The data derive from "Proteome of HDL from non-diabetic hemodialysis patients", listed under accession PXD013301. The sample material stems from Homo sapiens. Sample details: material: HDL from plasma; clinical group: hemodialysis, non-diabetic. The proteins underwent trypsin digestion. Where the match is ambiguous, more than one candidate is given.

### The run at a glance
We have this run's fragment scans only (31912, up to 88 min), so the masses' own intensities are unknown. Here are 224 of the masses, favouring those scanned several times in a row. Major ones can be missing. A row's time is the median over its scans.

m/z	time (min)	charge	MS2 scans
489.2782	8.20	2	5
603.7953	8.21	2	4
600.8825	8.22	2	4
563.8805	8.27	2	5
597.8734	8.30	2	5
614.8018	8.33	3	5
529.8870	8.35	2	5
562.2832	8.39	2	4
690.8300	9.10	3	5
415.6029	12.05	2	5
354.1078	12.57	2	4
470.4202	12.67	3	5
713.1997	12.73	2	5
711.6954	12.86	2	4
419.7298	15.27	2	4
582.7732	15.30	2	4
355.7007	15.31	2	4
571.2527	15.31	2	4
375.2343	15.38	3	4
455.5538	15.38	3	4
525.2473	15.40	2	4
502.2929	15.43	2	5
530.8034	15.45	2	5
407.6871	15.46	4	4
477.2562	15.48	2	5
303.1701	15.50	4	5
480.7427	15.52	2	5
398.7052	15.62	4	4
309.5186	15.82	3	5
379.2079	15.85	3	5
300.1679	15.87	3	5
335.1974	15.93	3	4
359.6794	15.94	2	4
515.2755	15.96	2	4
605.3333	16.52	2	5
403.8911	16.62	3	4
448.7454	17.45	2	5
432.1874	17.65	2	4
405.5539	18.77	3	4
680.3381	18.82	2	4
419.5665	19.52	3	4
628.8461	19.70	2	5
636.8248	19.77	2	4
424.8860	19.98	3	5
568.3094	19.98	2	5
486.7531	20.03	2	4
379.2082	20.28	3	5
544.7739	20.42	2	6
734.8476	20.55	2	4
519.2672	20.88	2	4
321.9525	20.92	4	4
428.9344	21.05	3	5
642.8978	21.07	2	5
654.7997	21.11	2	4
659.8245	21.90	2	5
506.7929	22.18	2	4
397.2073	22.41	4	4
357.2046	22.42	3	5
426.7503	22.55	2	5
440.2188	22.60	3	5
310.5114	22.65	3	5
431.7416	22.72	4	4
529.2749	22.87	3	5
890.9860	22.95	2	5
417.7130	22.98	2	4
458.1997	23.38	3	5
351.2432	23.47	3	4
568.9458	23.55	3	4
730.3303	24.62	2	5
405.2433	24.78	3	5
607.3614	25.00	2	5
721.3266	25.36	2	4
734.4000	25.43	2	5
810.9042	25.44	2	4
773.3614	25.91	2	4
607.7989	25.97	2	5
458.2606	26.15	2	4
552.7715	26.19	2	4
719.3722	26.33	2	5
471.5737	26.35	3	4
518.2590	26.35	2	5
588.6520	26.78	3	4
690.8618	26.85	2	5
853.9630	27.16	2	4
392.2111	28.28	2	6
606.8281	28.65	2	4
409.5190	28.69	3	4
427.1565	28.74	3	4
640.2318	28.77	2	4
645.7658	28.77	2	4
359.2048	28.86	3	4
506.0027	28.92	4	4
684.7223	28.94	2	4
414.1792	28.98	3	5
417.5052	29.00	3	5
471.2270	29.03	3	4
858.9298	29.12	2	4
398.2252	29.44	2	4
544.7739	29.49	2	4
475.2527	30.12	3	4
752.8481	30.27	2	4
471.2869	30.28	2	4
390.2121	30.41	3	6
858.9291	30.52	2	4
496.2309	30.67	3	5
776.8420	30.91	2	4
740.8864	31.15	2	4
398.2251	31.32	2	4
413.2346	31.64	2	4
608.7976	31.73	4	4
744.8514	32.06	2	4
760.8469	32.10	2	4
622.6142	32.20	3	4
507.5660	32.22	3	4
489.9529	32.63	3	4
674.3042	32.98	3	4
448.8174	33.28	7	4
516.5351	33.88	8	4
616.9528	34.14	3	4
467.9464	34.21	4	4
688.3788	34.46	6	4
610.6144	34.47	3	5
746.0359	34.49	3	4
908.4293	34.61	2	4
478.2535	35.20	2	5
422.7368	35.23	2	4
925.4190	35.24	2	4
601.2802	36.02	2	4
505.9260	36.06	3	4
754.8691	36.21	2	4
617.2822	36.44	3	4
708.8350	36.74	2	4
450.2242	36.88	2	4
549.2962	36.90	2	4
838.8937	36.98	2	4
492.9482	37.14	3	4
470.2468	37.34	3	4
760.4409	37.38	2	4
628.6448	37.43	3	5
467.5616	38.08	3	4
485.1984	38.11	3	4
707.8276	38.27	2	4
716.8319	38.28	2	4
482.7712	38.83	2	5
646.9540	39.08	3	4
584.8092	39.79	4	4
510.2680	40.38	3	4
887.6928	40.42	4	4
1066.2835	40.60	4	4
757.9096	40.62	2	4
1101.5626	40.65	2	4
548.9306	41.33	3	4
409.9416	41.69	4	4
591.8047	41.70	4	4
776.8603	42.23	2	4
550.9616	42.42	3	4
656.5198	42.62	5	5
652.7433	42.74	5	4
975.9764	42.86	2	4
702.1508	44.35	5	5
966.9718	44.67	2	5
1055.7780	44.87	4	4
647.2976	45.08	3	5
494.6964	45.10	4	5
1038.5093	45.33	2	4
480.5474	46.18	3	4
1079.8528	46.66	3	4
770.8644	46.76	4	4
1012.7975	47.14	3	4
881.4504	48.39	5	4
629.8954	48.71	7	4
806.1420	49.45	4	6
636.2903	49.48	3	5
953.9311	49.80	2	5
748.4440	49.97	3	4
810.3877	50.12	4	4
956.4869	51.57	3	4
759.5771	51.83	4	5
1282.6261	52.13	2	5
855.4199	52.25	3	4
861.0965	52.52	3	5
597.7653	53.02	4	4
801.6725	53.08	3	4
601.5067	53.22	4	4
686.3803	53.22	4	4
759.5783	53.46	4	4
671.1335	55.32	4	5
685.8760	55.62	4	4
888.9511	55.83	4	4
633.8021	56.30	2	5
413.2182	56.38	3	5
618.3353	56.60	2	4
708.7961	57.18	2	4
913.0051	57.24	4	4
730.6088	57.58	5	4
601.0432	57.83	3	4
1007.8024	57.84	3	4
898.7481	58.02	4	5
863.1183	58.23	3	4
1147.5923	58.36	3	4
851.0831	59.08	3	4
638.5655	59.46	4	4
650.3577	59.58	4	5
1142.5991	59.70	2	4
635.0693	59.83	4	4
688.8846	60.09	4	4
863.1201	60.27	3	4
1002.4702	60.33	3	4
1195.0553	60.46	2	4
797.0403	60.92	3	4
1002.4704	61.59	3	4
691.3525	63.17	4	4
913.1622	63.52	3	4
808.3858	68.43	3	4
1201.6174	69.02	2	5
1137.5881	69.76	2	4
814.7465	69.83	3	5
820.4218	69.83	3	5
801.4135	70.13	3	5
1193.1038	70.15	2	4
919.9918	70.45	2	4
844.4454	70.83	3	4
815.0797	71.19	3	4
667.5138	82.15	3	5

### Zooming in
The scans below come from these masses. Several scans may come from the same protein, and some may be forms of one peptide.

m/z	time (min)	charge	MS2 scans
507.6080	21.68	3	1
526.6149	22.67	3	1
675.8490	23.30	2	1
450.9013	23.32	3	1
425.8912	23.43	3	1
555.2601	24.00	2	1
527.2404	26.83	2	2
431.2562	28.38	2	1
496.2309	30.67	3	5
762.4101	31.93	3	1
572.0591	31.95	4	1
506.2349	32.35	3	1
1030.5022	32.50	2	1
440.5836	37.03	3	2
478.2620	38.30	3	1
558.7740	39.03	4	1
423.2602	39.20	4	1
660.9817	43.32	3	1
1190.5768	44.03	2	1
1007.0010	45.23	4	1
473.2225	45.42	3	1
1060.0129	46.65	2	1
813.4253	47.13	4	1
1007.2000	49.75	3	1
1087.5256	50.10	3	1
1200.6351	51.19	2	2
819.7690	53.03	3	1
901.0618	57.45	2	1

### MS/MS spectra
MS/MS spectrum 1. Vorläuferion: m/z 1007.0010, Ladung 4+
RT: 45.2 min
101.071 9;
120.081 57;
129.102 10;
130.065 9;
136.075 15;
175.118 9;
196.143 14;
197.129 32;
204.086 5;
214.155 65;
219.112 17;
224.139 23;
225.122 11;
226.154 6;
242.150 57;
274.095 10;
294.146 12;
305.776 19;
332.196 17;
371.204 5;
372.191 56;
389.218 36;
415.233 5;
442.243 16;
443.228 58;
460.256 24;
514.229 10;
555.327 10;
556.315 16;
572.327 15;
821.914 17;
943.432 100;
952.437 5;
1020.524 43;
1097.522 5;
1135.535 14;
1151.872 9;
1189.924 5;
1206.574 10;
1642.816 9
Peak identities: y1 +R at 175.118 | y4 +HLF at 572.327 | y8 at 1020.524 | y9 +N[+0.9840] at 1135.535 | y10 +A at 1206.574 | y14 at 1642.816 | y14^2 at 821.914 | b2 +QL at 242.150 | b3 +F at 389.218 | b4 +A at 460.256 | b31^3 at 1151.872 | b2-H2O at 224.139 | b2-NH3 at 225.122 | b3-H2O at 371.204 | b3-NH3 at 372.191 | b4-H2O at 442.243 | b4-NH3 at 443.228 | b5-H2O at 555.327 | b5-NH3 at 556.315 | a1 at 101.071 | a2 at 214.155 | internal-FA at 219.112 | internal-PK at 226.154 | internal-LFA at 332.196 | imm(F) at 120.081 | imm(Y) at 136.075
Potential peptides:
1) QLFALYSGNDVTDISDDRFPKPPEIAN[+0.9840]GYVEHLFR [90%]
Source protein: Haptoglobin-related protein (HPR, P00739)

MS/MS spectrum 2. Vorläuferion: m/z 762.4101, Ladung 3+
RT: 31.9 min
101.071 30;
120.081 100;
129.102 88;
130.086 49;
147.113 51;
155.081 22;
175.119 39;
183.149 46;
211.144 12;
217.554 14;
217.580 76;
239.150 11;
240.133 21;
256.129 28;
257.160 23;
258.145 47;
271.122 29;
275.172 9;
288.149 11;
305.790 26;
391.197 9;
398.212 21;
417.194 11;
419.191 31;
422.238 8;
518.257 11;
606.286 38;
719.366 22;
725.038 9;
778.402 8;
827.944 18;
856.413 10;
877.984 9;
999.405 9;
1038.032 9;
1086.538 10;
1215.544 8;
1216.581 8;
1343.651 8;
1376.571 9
Peak identities: y1 +R at 175.119 | y3 +SE at 391.197 | y5 +SQ at 606.286 | y6 +L at 719.366 | y7 +H at 856.413 | y9 +ET at 1086.538 | y10 +E at 1215.544 | y11 +K at 1343.651 | y13^2 +VL at 778.402 | y14^2 +V at 827.944 | y18^2 at 1038.032 | b2 +LP at 211.144 | a2 at 183.149 | internal-PGT at 256.129 | internal-PGTY at 419.191 | internal-PGTYV at 518.257 | imm(Q) at 101.071
Potential peptides:
1) LPGTYVVVLKEETHLSQSER [99%]
Source protein: Proprotein convertase subtilisin/kexin type 9 (PCSK9, Q8NBP7)

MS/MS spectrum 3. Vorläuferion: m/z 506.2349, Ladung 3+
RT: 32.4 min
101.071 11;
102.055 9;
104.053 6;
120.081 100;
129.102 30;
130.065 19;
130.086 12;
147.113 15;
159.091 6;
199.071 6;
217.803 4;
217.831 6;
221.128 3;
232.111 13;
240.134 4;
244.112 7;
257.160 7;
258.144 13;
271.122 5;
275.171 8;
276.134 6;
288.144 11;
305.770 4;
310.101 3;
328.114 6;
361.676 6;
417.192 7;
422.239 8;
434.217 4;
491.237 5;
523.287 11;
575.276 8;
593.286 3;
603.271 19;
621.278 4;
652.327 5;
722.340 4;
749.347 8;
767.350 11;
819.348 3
Peak identities: y1 +K at 147.113 | y2 +Q at 275.171 | y3 +F at 422.239 | y4 +T at 523.287 | y5 +E at 652.327 | y6 +S[+27.9949] at 767.350 | b2 +MR at 288.144 | b3 +E at 417.192 | b4 +W at 603.271 | y1-H2O at 129.102 | y1-NH3 at 130.086 | y2-H2O at 257.160 | y2-NH3 at 258.144 | y6-H2O at 749.347 | b2-NH3 at 271.122 | a4 at 575.276 | internal-FQ at 276.134 | imm(Q) at 101.071 | imm(E) at 102.055 | imm(M) at 104.053 | imm(F) at 120.081 | imm(W) at 159.091
Potential peptides:
1) MREWFS[+27.9949]ETFQK [90%]
Source protein: Apolipoprotein C-I (APOC1, P02654)

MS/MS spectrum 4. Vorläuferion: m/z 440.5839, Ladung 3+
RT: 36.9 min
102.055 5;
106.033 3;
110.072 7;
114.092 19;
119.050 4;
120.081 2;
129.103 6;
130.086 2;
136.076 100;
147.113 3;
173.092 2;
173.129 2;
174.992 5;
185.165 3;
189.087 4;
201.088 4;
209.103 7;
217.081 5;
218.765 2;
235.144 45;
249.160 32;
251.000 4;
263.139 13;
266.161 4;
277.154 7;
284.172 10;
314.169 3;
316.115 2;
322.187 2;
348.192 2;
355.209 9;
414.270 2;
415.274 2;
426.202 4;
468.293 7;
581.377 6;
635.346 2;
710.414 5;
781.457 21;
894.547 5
Peak identities: y1 +K at 147.113 | y2 +H at 284.172 | y3 +A at 355.209 | y4 +L at 468.293 | y5 +L at 581.377 | y6 +E at 710.414 | y7 +A at 781.457 | y8 +I at 894.547 | b2 +YV at 263.139 | b3 +Y at 426.202 | y1-H2O at 129.103 | y1-NH3 at 130.086 | y2-H2O at 266.161 | a2 at 235.144 | internal-AE-CO at 173.092 | internal-AE at 201.088 | internal-AH at 209.103 | internal-YI-CO at 249.160 | internal-YI at 277.154 | internal-IAE at 314.169 | internal-LAH at 322.187 | internal-YIA at 348.192 | imm(E) at 102.055 | imm(H) at 110.072 | imm(Y) at 136.076
Potential peptides:
1) YVYIAELLAHK [99%]
Source protein: Serum paraoxonase/arylesterase 1 (PON1, P27169)

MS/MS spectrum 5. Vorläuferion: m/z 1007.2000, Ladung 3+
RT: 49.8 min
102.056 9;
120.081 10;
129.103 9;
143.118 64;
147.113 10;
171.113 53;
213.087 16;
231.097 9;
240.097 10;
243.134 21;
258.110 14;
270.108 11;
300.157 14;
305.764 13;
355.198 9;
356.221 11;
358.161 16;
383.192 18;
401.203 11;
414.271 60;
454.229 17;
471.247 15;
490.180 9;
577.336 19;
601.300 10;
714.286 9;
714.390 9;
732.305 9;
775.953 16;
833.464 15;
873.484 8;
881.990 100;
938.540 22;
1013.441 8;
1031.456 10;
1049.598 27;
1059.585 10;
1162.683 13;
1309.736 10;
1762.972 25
Peak identities: y1 +K at 147.113 | y4 +PGI at 414.271 | y5 +Y at 577.336 | y10 at 1049.598 | y11 +I at 1162.683 | y15^2 at 775.953 | y16^2 +N[+0.9840] at 833.464 | y17 +P at 1762.972 | y17^2 at 881.990 | y18^2 +L at 938.540 | b2 +GI at 171.113 | b3 +E at 300.157 | b4 +T at 401.203 | b10 at 1031.456 | y1-H2O at 129.103 | y17-NH3^2 at 873.484 | b4-H2O at 383.192 | b10-H2O at 1013.441 | a2 at 143.118 | internal-PN[+0.9840] at 213.087 | internal-ET at 231.097 | internal-IE at 243.134 | internal-PN[+0.9840]G at 270.108 | internal-EDL at 358.161 | internal-PN[+0.9840]GLA at 454.229 | internal-DLEI at 471.247 | internal-PN[+0.9840]GLAF at 601.300 | imm(E) at 102.056 | imm(F) at 120.081
Potential peptides:
1) GIETGSEDLEILPN[+0.9840]GLAFISSGLKYPGIK [98%]
Source protein: Serum paraoxonase/arylesterase 1 (PON1, P27169)

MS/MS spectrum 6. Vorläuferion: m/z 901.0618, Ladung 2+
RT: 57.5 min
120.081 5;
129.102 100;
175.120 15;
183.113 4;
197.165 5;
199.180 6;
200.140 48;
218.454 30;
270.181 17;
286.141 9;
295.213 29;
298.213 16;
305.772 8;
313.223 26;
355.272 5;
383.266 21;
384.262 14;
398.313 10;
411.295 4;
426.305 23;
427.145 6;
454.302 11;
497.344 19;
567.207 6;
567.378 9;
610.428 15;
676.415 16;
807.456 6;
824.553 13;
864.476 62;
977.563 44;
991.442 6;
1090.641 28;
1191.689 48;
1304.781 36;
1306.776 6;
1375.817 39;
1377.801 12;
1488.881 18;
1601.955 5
Peak identities: y1 +R at 175.120 | y6 at 676.415 | y7 +M at 807.456 | y8 +G at 864.476 | y9 +L at 977.563 | y10 +L at 1090.641 | y11 +T at 1191.689 | y12 +L at 1304.781 | y13 +A at 1375.817 | y14 +I at 1488.881 | b2 +AK at 200.140 | b3 +L at 313.223 | b4 +I at 426.305 | b5 +A at 497.344 | b6 +L at 610.428 | b8 +TL at 824.553 | b2-NH3 at 183.113 | b3-H2O at 295.213 | a4 at 398.313 | internal-LIA at 298.213 | internal-KLI at 355.272 | internal-LIAL at 411.295 | imm(F) at 120.081
Potential peptides:
1) AKLIALTLLGMGLALFR [99%]
Source protein: Serum paraoxonase/arylesterase 1 (PON1, P27169)

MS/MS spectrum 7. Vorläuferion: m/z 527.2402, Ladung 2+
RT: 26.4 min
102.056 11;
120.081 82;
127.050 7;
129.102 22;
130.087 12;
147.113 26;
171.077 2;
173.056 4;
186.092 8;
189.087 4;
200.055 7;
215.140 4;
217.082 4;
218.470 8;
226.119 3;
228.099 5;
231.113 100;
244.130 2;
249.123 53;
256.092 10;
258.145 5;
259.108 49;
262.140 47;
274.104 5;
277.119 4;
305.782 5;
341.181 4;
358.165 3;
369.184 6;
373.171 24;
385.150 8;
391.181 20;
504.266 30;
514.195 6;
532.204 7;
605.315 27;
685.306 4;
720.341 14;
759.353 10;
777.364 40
Peak identities: y1 +K at 147.113 | y2 +D at 262.140 | y3 +E at 391.181 | y4 +L at 504.266 | y5 +T at 605.315 | y6 +N[+0.9840] at 720.341 | y7 +G at 777.364 | b2 +EF at 277.119 | y1-H2O at 129.102 | y1-NH3 at 130.087 | y2-H2O at 244.130 | y3-H2O at 373.171 | y7-H2O at 759.353 | b2-H2O at 259.108 | b5-H2O at 532.204 | a1 at 102.056 | a2 at 249.123 | internal-GN[+0.9840] at 173.056 | internal-N[+0.9840]T-CO at 189.087 | internal-TL at 215.140 | internal-N[+0.9840]T at 217.082 | internal-GN[+0.9840]T-H2O at 256.092 | internal-GN[+0.9840]T at 274.104 | imm(F) at 120.081
Potential peptides:
1) EFGN[+0.9840]TLEDK [99%]
Source protein: Apolipoprotein C-I (APOC1, P02654)

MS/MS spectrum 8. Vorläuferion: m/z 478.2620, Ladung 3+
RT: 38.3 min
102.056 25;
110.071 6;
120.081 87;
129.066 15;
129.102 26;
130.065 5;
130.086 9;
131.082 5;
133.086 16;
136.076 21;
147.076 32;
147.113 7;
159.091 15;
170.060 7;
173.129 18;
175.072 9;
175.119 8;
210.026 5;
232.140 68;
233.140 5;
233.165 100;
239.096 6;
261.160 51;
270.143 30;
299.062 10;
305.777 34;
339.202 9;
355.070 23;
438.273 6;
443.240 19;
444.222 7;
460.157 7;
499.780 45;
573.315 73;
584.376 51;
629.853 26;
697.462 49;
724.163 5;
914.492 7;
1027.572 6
Peak identities: y1 +R at 175.119 | y2 +G at 232.140 | y4 +PN[+0.9840] at 444.222 | y7^2 +WVR at 443.240 | y8^2 +L at 499.780 | y9^2 +F at 573.315 | y10^2 +L at 629.853 | b2 +SS at 175.072 | b3-H2O at 270.143 | a2 at 147.076 | internal-LF-CO at 233.165 | internal-LF at 261.160 | imm(F) at 120.081 | imm(W) at 159.091
Potential peptides:
1) SSLFLWVRPN[+0.9840]GR [90%]
Source protein: Platelet glycoprotein Ib alpha chain (GP1BA, P07359)

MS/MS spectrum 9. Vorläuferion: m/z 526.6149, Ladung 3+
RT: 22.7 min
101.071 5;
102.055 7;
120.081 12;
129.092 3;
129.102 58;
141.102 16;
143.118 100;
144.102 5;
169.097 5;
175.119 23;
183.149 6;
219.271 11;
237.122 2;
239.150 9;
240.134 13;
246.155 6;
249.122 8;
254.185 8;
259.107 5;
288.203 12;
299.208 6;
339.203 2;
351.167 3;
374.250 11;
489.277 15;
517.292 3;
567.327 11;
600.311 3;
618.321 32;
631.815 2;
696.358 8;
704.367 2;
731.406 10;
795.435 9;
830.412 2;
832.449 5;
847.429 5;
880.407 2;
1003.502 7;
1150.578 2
Peak identities: y1 +R at 175.119 | y2 +A at 246.155 | y3 +K at 374.250 | y4 +D at 489.277 | y5 +E at 618.321 | y6 +L at 731.406 | y7 +T at 832.449 | y9 +GN at 1003.502 | y10 +F at 1150.578 | y12^2 +KE at 704.367 | b2 +[+57.0215]-LK at 299.208 | b7 at 847.429 | y5-H2O at 600.311 | b2-H2O^2 at 141.102 | b7-NH3 at 830.412 | a1 at 143.118 | imm(E) at 102.055 | imm(F) at 120.081
Potential peptides:
1) [+57.0215]-LKEFGNTLEDKAR [85%]
Source protein: Apolipoprotein C-I (APOC1, P02654)

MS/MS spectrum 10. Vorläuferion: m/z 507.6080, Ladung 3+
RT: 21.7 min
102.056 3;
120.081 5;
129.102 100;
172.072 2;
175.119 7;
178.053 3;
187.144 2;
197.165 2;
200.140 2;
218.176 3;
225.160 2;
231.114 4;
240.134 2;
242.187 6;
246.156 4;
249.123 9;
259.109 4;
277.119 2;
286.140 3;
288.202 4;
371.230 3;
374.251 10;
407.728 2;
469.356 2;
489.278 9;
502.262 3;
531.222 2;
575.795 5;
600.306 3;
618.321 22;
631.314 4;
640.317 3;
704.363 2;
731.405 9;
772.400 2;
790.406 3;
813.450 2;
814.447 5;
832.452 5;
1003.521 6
Relative to scan 9, this peptide measures about 57.02 Da lighter. The peaks in common include that scan's y2, y3, y4, y5, y6, y7, y9 and y12^2. Shifted by that mass: scan 9's b2 to 242.187, b7 to 790.406.
Peak identities: y1 +R at 175.119 | y2 +A at 246.156 | y3 +K at 374.251 | y4 +D at 489.278 | y5 +E at 618.321 | y6 +L at 731.405 | y7 +T at 832.452 | y9 +GN at 1003.521 | y9^2 at 502.262 | y10^2 +F at 575.795 | y11^2 +E at 640.317 | y12^2 +K at 704.363 | b2 +LK at 242.187 | b3 +E at 371.230 | b7 at 790.406 | y5-H2O at 600.306 | y7-H2O at 814.447 | y7-H2O^2 at 407.728 | y11-H2O^2 at 631.314 | b2-NH3 at 225.160 | b7-H2O at 772.400 | internal-GN at 172.072 | internal-KA at 200.140 | internal-EF-CO at 249.123 | internal-EF-H2O at 259.109 | internal-EF at 277.119 | imm(E) at 102.056 | imm(F) at 120.081
Potential peptides:
1) LKEFGNTLEDKAR [99%]
Source protein: Apolipoprotein C-I (APOC1, P02654)

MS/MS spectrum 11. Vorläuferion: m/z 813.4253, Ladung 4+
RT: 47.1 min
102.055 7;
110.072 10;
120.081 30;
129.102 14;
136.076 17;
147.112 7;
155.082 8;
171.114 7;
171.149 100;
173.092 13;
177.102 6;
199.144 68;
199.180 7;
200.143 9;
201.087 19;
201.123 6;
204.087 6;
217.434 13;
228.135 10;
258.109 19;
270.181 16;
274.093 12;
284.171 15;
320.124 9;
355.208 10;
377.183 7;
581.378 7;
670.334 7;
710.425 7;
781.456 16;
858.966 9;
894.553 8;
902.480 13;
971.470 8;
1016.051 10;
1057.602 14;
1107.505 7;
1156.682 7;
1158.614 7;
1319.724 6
Compared with scan 4, the neutral mass is about 1930.94 Da heavier. Shared peaks include that scan's y1, y2, y3, y5, y6, y7 and y8.
Peak identities: y1 +K at 147.112 | y2 +H at 284.171 | y3 +A at 355.208 | y5 +LL at 581.378 | y6 +E at 710.425 | y7 +A at 781.456 | y8 +I at 894.553 | y9 +Y at 1057.602 | y10 +V at 1156.682 | y11 +Y at 1319.724 | y15^2 at 858.966 | y16^2 +S at 902.480 | y18^2 +NI at 1016.051 | b2 +VV at 199.144 | b3 +A at 270.181 | b11 at 1107.505 | y1-H2O at 129.102 | a2 at 171.149 | internal-VA at 171.114 | internal-AE-CO at 173.092 | internal-AE at 201.087 | internal-IS at 201.123 | internal-IN at 228.135 | internal-AEG at 258.109 | internal-GFD at 320.124 | imm(E) at 102.055 | imm(H) at 110.072 | imm(F) at 120.081 | imm(Y) at 136.076
Potential peptides:
1) VVAEGFDFANGINISPDGKYVYIAELLAHK [99%]
Source protein: Serum paraoxonase/arylesterase 1 (PON1, P27169)

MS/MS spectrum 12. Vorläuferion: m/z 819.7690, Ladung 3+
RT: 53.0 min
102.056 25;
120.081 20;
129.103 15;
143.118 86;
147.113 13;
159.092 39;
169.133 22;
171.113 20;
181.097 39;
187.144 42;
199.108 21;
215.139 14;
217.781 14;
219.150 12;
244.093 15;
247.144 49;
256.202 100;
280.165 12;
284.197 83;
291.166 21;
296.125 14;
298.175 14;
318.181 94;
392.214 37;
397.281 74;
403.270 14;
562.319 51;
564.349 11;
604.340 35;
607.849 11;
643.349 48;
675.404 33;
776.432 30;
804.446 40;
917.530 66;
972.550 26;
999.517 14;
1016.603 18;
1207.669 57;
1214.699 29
Peak identities: y1 +K at 147.113 | y3 +GS at 291.166 | y4 +T at 392.214 | y6 +GI at 562.319 | y7 +L at 675.404 | y8 +E at 804.446 | y9 +L at 917.530 | y10 +V at 1016.603 | y12 +PT at 1214.699 | y12^2 at 607.849 | b1 +[+57.0215]-I at 171.113 | b2 +L at 284.197 | b3 +L at 397.281 | b5 +MD at 643.349 | b8 +LNE at 999.517 | y1-H2O at 129.103 | a1 at 143.118 | a2 at 256.202 | internal-PT-H2O at 181.097 | internal-IT-CO at 187.144 | internal-PT at 199.108 | internal-IT at 215.139 | internal-NE at 244.093 | internal-PTV-H2O at 280.165 | internal-PTV at 298.175 | imm(E) at 102.056
Potential peptides:
1) [+57.0215]-ILLMDLNEEDPTVLELGITGSK [85%]
Source protein: Serum paraoxonase/arylesterase 1 (PON1, P27169)

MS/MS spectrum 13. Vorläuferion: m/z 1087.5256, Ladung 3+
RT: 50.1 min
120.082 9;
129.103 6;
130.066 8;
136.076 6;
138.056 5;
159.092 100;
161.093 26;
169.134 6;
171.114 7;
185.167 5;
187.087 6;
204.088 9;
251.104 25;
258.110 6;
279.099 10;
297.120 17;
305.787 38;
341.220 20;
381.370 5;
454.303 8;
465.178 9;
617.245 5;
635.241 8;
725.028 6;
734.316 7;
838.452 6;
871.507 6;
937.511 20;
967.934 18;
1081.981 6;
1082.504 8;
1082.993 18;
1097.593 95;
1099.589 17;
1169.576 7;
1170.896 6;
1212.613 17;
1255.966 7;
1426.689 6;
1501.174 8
Peak identities: y2 +AA at 161.093 | y9 at 871.507 | y11 +PE at 1097.593 | y12 +D at 1212.613 | b2 +DY at 279.099 | b3 +W at 465.178 | b15^2 at 967.934 | b17^2 +LD at 1081.981 | b5-H2O at 635.241 | b6-H2O at 734.316 | a2 at 251.104 | internal-AV at 171.114 | imm(F) at 120.082 | imm(Y) at 136.076 | imm(W) at 159.092
Potential peptides:
1) DYWSTVKDKFSEFWDLDPEVRPTSAVAA picked at isotope +1 [90%]
Source protein: Apolipoprotein C-III (APOC3, P02656)

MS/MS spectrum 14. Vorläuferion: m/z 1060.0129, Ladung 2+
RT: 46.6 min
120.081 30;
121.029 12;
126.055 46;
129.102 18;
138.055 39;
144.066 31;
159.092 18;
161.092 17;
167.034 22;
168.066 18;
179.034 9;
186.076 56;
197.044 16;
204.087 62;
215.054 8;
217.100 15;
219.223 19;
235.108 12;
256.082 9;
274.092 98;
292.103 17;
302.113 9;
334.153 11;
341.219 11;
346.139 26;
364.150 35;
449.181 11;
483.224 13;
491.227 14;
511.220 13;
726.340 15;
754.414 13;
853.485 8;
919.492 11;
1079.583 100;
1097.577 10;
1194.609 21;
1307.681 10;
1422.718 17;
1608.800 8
Peak identities: y2 +AA at 161.092 | y8 at 754.414 | y9 +V at 853.485 | y11 +PE at 1079.583 | y12 +D at 1194.609 | y14 +DL at 1422.718 | y15 +W at 1608.800 | b2 +FS at 235.108 | b3 +E at 364.150 | b4 +F at 511.220 | b2-H2O at 217.100 | b3-H2O at 346.139 | a4 at 483.224 | internal-FWD at 449.181 | imm(F) at 120.081 | imm(W) at 159.092
Potential peptides:
1) FSEFWDLDPEVRPT[-18.0106]SAVAA [55%]
2) FSEFWDLDPEVRPTS[-18.0106]AVAA [25%]
Source protein: Apolipoprotein C-III (APOC3, P02656)

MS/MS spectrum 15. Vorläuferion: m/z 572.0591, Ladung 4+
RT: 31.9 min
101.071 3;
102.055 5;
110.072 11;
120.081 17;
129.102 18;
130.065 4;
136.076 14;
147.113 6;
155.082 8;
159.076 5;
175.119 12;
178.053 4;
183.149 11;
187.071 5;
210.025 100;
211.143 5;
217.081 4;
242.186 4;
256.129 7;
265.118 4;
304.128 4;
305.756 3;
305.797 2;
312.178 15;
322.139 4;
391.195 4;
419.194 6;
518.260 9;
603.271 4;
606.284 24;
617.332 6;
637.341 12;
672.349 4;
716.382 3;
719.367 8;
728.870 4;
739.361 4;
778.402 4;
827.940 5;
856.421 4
The same neutral mass as scan 2, at another charge and at about the same time. The peaks in common include that scan's b2, y1, y3, y5, y6, y7, y13^2 and y14^2.
Peak identities: y1 +R at 175.119 | y3 +SE at 391.195 | y5 +SQ at 606.284 | y6 +L at 719.367 | y7 +H at 856.421 | y12^2 at 728.870 | y13^2 +V at 778.402 | y14^2 +V at 827.940 | b2 +LP at 211.143 | a2 at 183.149 | internal-PGT at 256.129 | internal-GTY-H2O at 304.128 | internal-GTY at 322.139 | internal-PGTY at 419.194 | internal-PGTYV at 518.260 | internal-PGTYVV at 617.332 | imm(Q) at 101.071 | imm(E) at 102.055 | imm(H) at 110.072 | imm(Y) at 136.076
Potential peptides:
1) LPGTYVVVLKEETHLSQSER [90%]
Source protein: Proprotein convertase subtilisin/kexin type 9 (PCSK9, Q8NBP7)

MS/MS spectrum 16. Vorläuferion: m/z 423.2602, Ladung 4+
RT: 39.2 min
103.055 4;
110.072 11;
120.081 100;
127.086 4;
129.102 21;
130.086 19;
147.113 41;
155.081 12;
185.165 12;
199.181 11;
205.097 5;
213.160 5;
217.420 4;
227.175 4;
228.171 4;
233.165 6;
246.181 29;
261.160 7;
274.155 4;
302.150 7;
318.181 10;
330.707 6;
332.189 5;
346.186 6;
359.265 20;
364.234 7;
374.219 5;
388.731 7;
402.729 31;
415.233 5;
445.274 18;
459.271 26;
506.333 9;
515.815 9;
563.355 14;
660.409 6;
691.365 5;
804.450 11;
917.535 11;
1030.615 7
Peak identities: y1 +K at 147.113 | y2 +V at 246.181 | y3 +L at 359.265 | y4 +F at 506.333 | y5 +G at 563.355 | y6 +P at 660.409 | y6^2 at 330.707 | b2 +IL at 227.175 | b3 +H at 364.234 | b6^2 +VFH at 374.219 | b7 +G at 804.450 | b7^2 at 402.729 | b8 +L at 917.535 | b8^2 at 459.271 | b9 +L at 1030.615 | b9^2 at 515.815 | y1-H2O at 129.102 | y1-NH3 at 130.086 | y2-H2O at 228.171 | a2 at 199.181 | internal-PG-CO at 127.086 | internal-PG at 155.081 | internal-LV-CO at 185.165 | internal-GF at 205.097 | internal-LV at 213.160 | internal-FL-CO at 233.165 | internal-FL at 261.160 | internal-PGF at 302.150 | internal-GFL at 318.181 | internal-LPGF at 415.233 | imm(H) at 110.072 | imm(F) at 120.081
Potential peptides:
1) ILHVFHGLLPGFLVK [99%]
Source protein: Proprotein convertase subtilisin/kexin type 9 (PCSK9, Q8NBP7)

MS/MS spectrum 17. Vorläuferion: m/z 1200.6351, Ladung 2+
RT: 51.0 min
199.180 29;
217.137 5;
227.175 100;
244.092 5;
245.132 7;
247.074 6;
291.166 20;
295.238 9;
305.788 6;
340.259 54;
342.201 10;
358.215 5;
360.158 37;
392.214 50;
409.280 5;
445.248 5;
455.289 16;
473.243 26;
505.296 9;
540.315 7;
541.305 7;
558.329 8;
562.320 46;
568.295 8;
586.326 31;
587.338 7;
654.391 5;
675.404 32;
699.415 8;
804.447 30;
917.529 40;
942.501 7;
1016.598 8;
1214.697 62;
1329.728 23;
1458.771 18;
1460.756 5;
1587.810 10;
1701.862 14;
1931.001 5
Relative to scan 12, the neutral mass is about 57.03 Da lighter. The peaks in common include that scan's y3, y4, y6, y7, y8, y9, y10 and y12. Moved by the same mass: scan 12's b3 to 340.259, b5 to 586.326, b8 to 942.501.
Peak identities: y3 +GSK at 291.166 | y4 +T at 392.214 | y5 +I at 505.296 | y6 +G at 562.320 | y7 +L at 675.404 | y8 +E at 804.447 | y9 +L at 917.529 | y10 +V at 1016.598 | y12 +PT at 1214.697 | y13 +D at 1329.728 | y14 +E at 1458.771 | y15 +E at 1587.810 | y16 +N at 1701.862 | b2 +IL at 227.175 | b3 +L at 340.259 | b5 +MD at 586.326 | b6 +L at 699.415 | b8 +NE at 942.501 | a2 at 199.180 | a5 at 558.329 | internal-LM-CO at 217.137 | internal-NE at 244.092 | internal-LM at 245.132 | internal-MD at 247.074 | internal-VLE at 342.201 | internal-LLM at 358.215 | internal-LMD at 360.158 | internal-VLEL at 455.289 | internal-LLMD at 473.243
Potential peptides:
1) ILLMDLNEEDPTVLELGITGSK [99%]
Source protein: Serum paraoxonase/arylesterase 1 (PON1, P27169)

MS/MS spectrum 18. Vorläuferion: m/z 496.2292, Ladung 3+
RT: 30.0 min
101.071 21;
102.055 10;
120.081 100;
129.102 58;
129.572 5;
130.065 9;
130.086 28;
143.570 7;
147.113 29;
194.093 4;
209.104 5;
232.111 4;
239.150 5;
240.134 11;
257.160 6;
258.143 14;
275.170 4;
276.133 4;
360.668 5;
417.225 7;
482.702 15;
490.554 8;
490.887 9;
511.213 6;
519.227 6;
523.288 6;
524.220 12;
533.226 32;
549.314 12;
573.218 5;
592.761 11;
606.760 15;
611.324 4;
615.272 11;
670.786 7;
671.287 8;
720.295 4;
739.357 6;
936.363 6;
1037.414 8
Against scan 3, this peptide measures about 30.02 Da lighter. The peaks in common include that scan's y1, y2 and y4.
Peak identities: y1 +K at 147.113 | y2 +Q at 275.170 | y4 +TF at 523.288 | y6 +SE at 739.357 | b7^2 at 482.702 | b8^2 +T at 533.226 | b9^2 +F at 606.760 | b10^2 +Q at 670.786 | y1-H2O at 129.102 | y1-NH3 at 130.086 | y2-H2O at 257.160 | y2-NH3 at 258.143 | b2-H2O^2 at 143.570 | b8-H2O^2 at 524.220 | precursor-NH3^3 at 490.554 | internal-FQ at 276.133 | imm(Q) at 101.071 | imm(E) at 102.055 | imm(F) at 120.081 | precursor-NH3^3 M+1 at 490.887 | b10^2 M+1 at 671.287
Potential peptides:
1) M[+15.9949]RE[-18.0106]WFSETFQK [60%]
2) MRE[-18.0106]W[+15.9949]FSETFQK [15%]
Source protein: Apolipoprotein C-I (APOC1, P02654), if the peptide is right

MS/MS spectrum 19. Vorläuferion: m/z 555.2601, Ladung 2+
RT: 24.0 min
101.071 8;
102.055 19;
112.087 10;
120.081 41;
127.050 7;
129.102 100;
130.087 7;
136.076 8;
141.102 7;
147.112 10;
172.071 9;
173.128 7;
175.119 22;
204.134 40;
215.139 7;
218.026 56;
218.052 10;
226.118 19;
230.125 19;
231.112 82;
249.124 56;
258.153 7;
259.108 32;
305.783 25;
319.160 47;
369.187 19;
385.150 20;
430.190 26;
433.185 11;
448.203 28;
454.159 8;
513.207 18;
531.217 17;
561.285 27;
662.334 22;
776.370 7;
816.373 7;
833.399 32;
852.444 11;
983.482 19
Relative to scan 7, the neutral mass is about 56.04 Da heavier. Recurring here: scan 7's y1. Moved by the same mass: scan 7's y6 to 776.370, y7 to 833.399.
Peak identities: y1 +K at 147.112 | y2 +D[+57.0215] at 319.160 | y3 +E at 448.203 | y4 +L at 561.285 | y5 +T at 662.334 | y6 +N at 776.370 | y7 +G at 833.399 | y1-H2O at 129.102 | y1-NH3 at 130.087 | y3-H2O at 430.190 | y7-NH3 at 816.373 | b2-H2O at 259.108 | b5-H2O at 531.217 | a1 at 102.055 | a2 at 249.124 | internal-GN at 172.071 | internal-TL at 215.139 | imm(F) at 120.081
Potential peptides:
1) EFGNTLED[+57.0215]K [70%]
Source protein: Apolipoprotein C-I (APOC1, P02654), if the peptide is right

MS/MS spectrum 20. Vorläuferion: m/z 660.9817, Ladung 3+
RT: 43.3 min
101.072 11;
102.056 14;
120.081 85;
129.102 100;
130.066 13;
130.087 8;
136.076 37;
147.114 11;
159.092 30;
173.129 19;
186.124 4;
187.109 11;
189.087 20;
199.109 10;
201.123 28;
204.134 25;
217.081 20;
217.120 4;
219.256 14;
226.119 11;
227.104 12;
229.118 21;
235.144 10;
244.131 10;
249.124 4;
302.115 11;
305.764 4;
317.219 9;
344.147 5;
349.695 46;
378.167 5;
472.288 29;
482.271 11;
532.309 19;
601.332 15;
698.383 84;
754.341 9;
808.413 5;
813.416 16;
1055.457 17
Peak identities: y2 +PT at 217.120 | y4 +VR at 472.288 | y5 +E at 601.332 | y6 +P at 698.383 | y6^2 at 349.695 | y7 +D at 813.416 | b2 +DK at 244.131 | b6 at 754.341 | b8 +WD at 1055.457 | y1-H2O at 102.056 | y2-H2O at 199.109 | b2-H2O at 226.119 | b2-NH3 at 227.104 | internal-SE-CO at 189.087 | internal-DL-CO at 201.123 | internal-SE at 217.081 | internal-DL at 229.118 | internal-WD at 302.115 | internal-DLD at 344.147 | internal-PEVR at 482.271 | imm(F) at 120.081 | imm(W) at 159.092
Potential peptides:
1) DKFSEFWDLDPEVRPT [99%]
Source protein: Apolipoprotein C-III (APOC3, P02656)

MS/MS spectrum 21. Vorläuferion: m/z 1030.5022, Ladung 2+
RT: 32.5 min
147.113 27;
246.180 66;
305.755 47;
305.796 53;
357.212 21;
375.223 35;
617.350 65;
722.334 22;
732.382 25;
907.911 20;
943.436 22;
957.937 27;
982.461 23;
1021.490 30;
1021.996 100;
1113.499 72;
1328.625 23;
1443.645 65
Peak identities: y1 +K at 147.113 | y2 +V at 246.180 | y3 +E at 375.223 | y5 +LE at 617.350 | y6 +D at 732.382 | b11 at 1328.625 | b12 +D at 1443.645 | b12^2 at 722.334 | b15^2 +LEE at 907.911 | y3-H2O at 357.212 | precursor-H2O^2 at 1021.490 | precursor-NH3^2 at 1021.996
Potential peptides:
1) ETASLRQ[+0.9840]EM[+15.9949]HKDLEEVK [35%]
Source protein: Apolipoprotein A-I (APOA1, P15497, Bos taurus), a common contaminant, if the peptide is right

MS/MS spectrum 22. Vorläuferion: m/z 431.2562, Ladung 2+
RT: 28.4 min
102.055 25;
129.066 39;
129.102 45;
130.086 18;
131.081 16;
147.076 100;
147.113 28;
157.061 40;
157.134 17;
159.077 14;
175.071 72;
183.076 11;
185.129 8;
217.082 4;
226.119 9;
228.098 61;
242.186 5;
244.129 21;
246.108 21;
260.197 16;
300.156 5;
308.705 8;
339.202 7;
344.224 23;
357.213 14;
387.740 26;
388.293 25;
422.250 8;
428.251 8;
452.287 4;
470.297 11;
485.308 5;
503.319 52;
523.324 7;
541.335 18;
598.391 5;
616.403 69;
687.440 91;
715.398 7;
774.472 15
Peak identities: y1 +K at 147.113 | y2 +L at 260.197 | y3 +K at 388.293 | y4 +D at 503.319 | y5 +L at 616.403 | y5^2 at 308.705 | y6 +A at 687.440 | y6^2 at 344.224 | y7 +S at 774.472 | y7^2 at 387.740 | b2 +SS at 175.071 | b3 +A at 246.108 | b7 at 715.398 | y1-H2O at 129.102 | y1-NH3 at 130.086 | y2-H2O at 242.186 | y4-H2O at 485.308 | y5-H2O at 598.391 | b2-H2O at 157.061 | b3-H2O at 228.098 | a2 at 147.076 | precursor-H2O^2 at 422.250 | internal-SA-CO at 131.081 | internal-AL-CO at 157.134 | internal-SA at 159.077 | internal-AL at 185.129 | internal-DK at 244.129 | internal-ALD at 300.156 | internal-LDK at 357.213 | internal-ALDK at 428.251 | internal-LDKL at 470.297
Potential peptides:
1) SSALDKLK [99%]
Source protein: Apolipoprotein C-I (APOC1, P02654)

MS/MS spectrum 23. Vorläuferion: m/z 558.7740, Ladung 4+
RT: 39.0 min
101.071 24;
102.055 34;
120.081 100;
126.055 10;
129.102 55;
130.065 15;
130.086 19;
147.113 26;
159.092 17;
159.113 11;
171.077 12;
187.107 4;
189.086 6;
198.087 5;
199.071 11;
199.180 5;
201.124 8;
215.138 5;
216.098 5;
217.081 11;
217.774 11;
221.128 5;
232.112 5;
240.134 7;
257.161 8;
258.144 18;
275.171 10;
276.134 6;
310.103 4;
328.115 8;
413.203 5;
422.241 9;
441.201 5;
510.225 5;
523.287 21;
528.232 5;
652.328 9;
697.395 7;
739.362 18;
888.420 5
Relative to scan 3, the neutral mass is about 715.38 Da heavier. The peaks in common include that scan's y1, y2, y3, y4 and y5.
Peak identities: y1 +K at 147.113 | y2 +Q at 275.171 | y3 +F at 422.241 | y4 +T at 523.287 | y5 +E at 652.328 | y6 +S at 739.362 | b2 +QS at 216.098 | y1-H2O at 129.102 | y1-NH3 at 130.086 | y2-H2O at 257.161 | y2-NH3 at 258.144 | b2-H2O at 198.087 | b2-NH3 at 199.071 | b3-NH3 at 328.115 | b4-NH3 at 441.201 | b5-NH3 at 528.232 | a1 at 101.071 | internal-SE-CO at 189.086 | internal-LS at 201.124 | internal-SE at 217.081 | internal-FQ at 276.134 | imm(E) at 102.055 | imm(F) at 120.081 | imm(W) at 159.092
Potential peptides:
1) QSELSAKMREWFSETFQK [90%]
Source protein: Apolipoprotein C-I (APOC1, P02654)

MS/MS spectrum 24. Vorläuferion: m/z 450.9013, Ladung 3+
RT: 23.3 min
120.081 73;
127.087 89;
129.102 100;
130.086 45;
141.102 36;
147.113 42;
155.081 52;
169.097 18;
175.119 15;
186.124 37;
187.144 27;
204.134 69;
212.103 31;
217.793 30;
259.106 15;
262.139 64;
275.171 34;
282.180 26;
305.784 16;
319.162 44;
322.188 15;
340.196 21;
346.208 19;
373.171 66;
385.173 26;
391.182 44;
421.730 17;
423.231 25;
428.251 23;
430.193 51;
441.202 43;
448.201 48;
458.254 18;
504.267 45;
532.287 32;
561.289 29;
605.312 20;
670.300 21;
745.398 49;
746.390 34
Against scan 9, the neutral mass is about 227.14 Da lighter. Shifted by that mass: scan 9's y3 to 147.113 (y1 here), y4 to 262.139 (y2 here), y5 to 391.182 (y3 here), y6 to 504.267 (y4 here), y7 to 605.312 (y5 here).
Peak identities: y1 +K at 147.113 | y2 +D at 262.139 | y3 +E at 391.182 | y4 +L at 504.267 | y5 +T at 605.312 | b3 +[+57.0215]-LKE at 428.251 | b6 +FGN at 746.390 | y1-H2O at 129.102 | y1-NH3 at 130.086 | y3-H2O at 373.171 | b2-NH3 at 282.180 | b2-H2O^2 at 141.102 | imm(F) at 120.081
Potential peptides:
1) [+57.0215]-LKEFGNTLEDK [60%]
2) LK[+57.0215]EFGNTLEDK [10%]
Source protein: Apolipoprotein C-I (APOC1, P02654), if the peptide is right

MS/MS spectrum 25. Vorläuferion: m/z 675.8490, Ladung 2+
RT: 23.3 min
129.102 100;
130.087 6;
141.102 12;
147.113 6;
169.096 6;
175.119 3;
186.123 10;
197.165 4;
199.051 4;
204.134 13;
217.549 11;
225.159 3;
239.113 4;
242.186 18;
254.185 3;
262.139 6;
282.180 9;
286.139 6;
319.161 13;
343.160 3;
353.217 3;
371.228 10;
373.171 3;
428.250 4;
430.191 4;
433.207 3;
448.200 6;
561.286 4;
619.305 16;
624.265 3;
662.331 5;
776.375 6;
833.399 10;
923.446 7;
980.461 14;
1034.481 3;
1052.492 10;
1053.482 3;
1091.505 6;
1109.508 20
Peak identities: y1 +K at 147.113 | y2 +D at 262.139 | y3 +E[+57.0215] at 448.200 | y4 +L at 561.286 | y5 +T at 662.331 | y6 +N at 776.375 | y7 +G at 833.399 | y8 +F at 980.461 | y9 +E at 1109.508 | y10^2 +K at 619.305 | b2 +LK at 242.186 | b3 +E at 371.228 | y1-H2O at 129.102 | y1-NH3 at 130.087 | y3-H2O at 430.191 | y9-H2O at 1091.505 | b2-NH3 at 225.159 | b3-H2O at 353.217
Potential peptides:
1) LKEFGNTLE[+57.0215]DK [45%]
2) LKEFGNTLED[+57.0215]K [30%]
Source protein: Apolipoprotein C-I (APOC1, P02654), if the peptide is right

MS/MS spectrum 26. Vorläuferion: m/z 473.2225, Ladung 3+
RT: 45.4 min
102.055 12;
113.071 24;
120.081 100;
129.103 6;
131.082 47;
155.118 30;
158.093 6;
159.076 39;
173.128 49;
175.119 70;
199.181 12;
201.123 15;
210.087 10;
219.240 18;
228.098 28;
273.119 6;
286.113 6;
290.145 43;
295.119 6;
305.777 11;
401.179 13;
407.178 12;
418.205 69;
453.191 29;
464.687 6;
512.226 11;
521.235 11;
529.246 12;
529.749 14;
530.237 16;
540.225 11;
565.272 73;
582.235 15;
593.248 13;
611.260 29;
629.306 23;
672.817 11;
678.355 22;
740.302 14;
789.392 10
Peak identities: y1 +R at 175.119 | y2 +D at 290.145 | y3 +Q at 418.205 | y4 +F at 565.272 | y5 +L at 678.355 | y8^2 +IDE[+23.9581] at 530.237 | b2 +AS at 159.076 | b7 at 740.302 | y1-NH3 at 158.093 | y2-NH3 at 273.119 | y3-NH3 at 401.179 | y6-H2O^2 at 407.178 | y7-H2O^2 at 464.687 | y8-H2O^2 at 521.235 | b3-H2O at 228.098 | a2 at 131.082 | internal-SI-CO at 173.128 | internal-SI at 201.123 | imm(F) at 120.081
Potential peptides:
1) ASSIIDELFQDR plus an aluminium ion in place of three protons (+23.958 Da), site not determined [90%]
Source protein: Clusterin (CLU, P10909)

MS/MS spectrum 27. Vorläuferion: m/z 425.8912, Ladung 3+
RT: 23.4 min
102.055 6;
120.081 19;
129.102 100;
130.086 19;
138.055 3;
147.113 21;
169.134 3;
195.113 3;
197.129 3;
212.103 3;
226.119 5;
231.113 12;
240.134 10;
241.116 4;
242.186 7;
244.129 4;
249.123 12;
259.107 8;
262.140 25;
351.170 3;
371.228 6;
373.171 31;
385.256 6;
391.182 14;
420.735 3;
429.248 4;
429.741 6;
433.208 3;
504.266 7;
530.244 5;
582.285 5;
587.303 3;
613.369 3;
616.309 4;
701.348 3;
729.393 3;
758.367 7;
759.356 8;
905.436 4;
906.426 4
Relative to scan 10, this peptide measures about 245.15 Da lighter. The peaks in common include scan 10's b2 and b3. Moved by the same mass: scan 10's y7 to 587.303 (y5 here), y9 to 758.367 (y7 here).
Peak identities: y1 +K at 147.113 | y2 +D at 262.140 | y3 +E at 391.182 | y4 +L at 504.266 | y5 +T[-18.0106] at 587.303 | y6 +N at 701.348 | y7 +G at 758.367 | y8 +F at 905.436 | b2 +LK at 242.186 | b3 +E at 371.228 | y1-H2O at 129.102 | y1-NH3 at 130.086 | y2-H2O at 244.129 | y3-H2O at 373.171 | internal-T[-18.0106]L-CO at 169.134 | internal-T[-18.0106]L at 197.129 | imm(E) at 102.055 | imm(F) at 120.081
Potential peptides:
1) LKEFGNT[-18.0106]LEDK [90%]
Source protein: Apolipoprotein C-I (APOC1, P02654)

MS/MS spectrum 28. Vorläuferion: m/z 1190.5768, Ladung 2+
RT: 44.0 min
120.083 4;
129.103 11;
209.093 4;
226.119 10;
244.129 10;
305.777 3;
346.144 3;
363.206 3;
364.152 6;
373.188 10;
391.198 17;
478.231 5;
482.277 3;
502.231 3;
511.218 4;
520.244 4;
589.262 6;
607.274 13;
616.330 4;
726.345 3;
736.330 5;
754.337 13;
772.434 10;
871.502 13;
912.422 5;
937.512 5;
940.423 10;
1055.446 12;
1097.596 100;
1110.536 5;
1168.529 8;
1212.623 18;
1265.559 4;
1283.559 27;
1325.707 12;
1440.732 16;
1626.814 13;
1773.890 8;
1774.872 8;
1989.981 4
Compared with scan 20, this peptide measures about 399.22 Da heavier. Recurring here: scan 20's b2, b6 and b8. Shifted by that mass: that scan's y2 to 616.330 (y7 here), y4 to 871.502 (y9 here), y6 to 1097.596 (y11 here), y7 to 1212.623 (y12 here).
Peak identities: y7 at 616.330 | y8 +R at 772.434 | y9 +V at 871.502 | y11 +PE at 1097.596 | y12 +D at 1212.623 | y13 +L at 1325.707 | y14 +D at 1440.732 | y15 +W at 1626.814 | y16 +F at 1773.890 | b2 +DK at 244.129 | b3 +F at 391.198 | b4 +S at 478.231 | b5 +E at 607.274 | b6 +F at 754.337 | b7 +W at 940.423 | b8 +D at 1055.446 | b9 +L at 1168.529 | b10 +D at 1283.559 | b19^2 at 1110.536 | b2-H2O at 226.119 | b3-H2O at 373.188 | b5-H2O at 589.262 | b6-H2O at 736.330 | b10-H2O at 1265.559 | a3 at 363.206 | a6 at 726.345 | a7 at 912.422 | internal-FSE at 364.152 | internal-FSEF at 511.218 | imm(F) at 120.083
Potential peptides:
1) DKFSEFWDLDPEVRPTSAVAA [99%]
Source protein: Apolipoprotein C-III (APOC3, P02656)

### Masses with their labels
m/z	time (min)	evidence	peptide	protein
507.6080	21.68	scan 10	LKEFGNTLEDKAR	APOC1
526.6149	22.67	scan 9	[+57.0215]-LKEFGNTLEDKAR	APOC1
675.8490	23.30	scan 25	LKEFGNTLE[+57.0215]DK (only a guess)	APOC1, if the peptide is right
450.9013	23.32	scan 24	[+57.0215]-LKEFGNTLEDK (uncertain)	APOC1, if the peptide is right
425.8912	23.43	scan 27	LKEFGNT[-18.0106]LEDK	APOC1
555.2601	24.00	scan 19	EFGNTLED[+57.0215]K (uncertain)	APOC1, if the peptide is right
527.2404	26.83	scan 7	EFGN[+0.9840]TLEDK	APOC1
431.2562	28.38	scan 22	SSALDKLK	APOC1
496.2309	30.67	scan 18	M[+15.9949]RE[-18.0106]WFSETFQK (uncertain)	APOC1, if the peptide is right
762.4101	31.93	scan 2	LPGTYVVVLKEETHLSQSER	PCSK9
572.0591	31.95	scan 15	LPGTYVVVLKEETHLSQSER	PCSK9
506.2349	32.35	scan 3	MREWFS[+27.9949]ETFQK	APOC1
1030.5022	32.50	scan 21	ETASLRQ[+0.9840]EM[+15.9949]HKDLEEVK (only a guess)	APOA1 of Bos taurus, a contaminant, if the peptide is right
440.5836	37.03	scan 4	YVYIAELLAHK	PON1
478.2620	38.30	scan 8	SSLFLWVRPN[+0.9840]GR	GP1BA
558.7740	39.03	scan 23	QSELSAKMREWFSETFQK	APOC1
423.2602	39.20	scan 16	ILHVFHGLLPGFLVK	PCSK9
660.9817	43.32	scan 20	DKFSEFWDLDPEVRPT	APOC3
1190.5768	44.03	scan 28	DKFSEFWDLDPEVRPTSAVAA	APOC3
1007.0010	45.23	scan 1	QLFALYSGNDVTDISDDRFPKPPEIAN[+0.9840]GYVEHLFR	HPR
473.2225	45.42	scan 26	ASSIIDELFQDR with an aluminium ion in place of three protons (+23.958 Da); the site is not settled	CLU
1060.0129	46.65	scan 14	FSEFWDLDPEVRPT[-18.0106]SAVAA (site uncertain)	APOC3
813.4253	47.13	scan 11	VVAEGFDFANGINISPDGKYVYIAELLAHK	PON1
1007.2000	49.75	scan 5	GIETGSEDLEILPN[+0.9840]GLAFISSGLKYPGIK	PON1
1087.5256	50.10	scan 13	DYWSTVKDKFSEFWDLDPEVRPTSAVAA picked at isotope +1	APOC3
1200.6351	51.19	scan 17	ILLMDLNEEDPTVLELGITGSK	PON1
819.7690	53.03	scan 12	[+57.0215]-ILLMDLNEEDPTVLELGITGSK	PON1
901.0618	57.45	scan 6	AKLIALTLLGMGLALFR	PON1

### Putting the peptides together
- Scans 2, 15 and 16: 2 peptides of Proprotein convertase subtilisin/kexin type 9 (PCSK9, Q8NBP7). These scans cover residues 74-93 and 111-125 of its 692 residues.
- Scans 3, 7, 9, 10, 22, 23 and 27: 6 peptides of Apolipoprotein C-I (APOC1, P02654). These scans cover residues 31-49 and 57-74 of its 83 residues. Scans 18, 19, 24 and 25 may belong here too.
- Scans 4, 5, 6, 11, 12 and 17: 5 peptides of Serum paraoxonase/arylesterase 1 (PON1, P27169). These scans cover residues 2-18, 47-75, 85-106 and 215-244 of its 355 residues.
- Scans 13, 14, 20 and 28: 4 peptides of Apolipoprotein C-III (APOC3, P02656). These scans cover residues 72-99 of its 99 residues.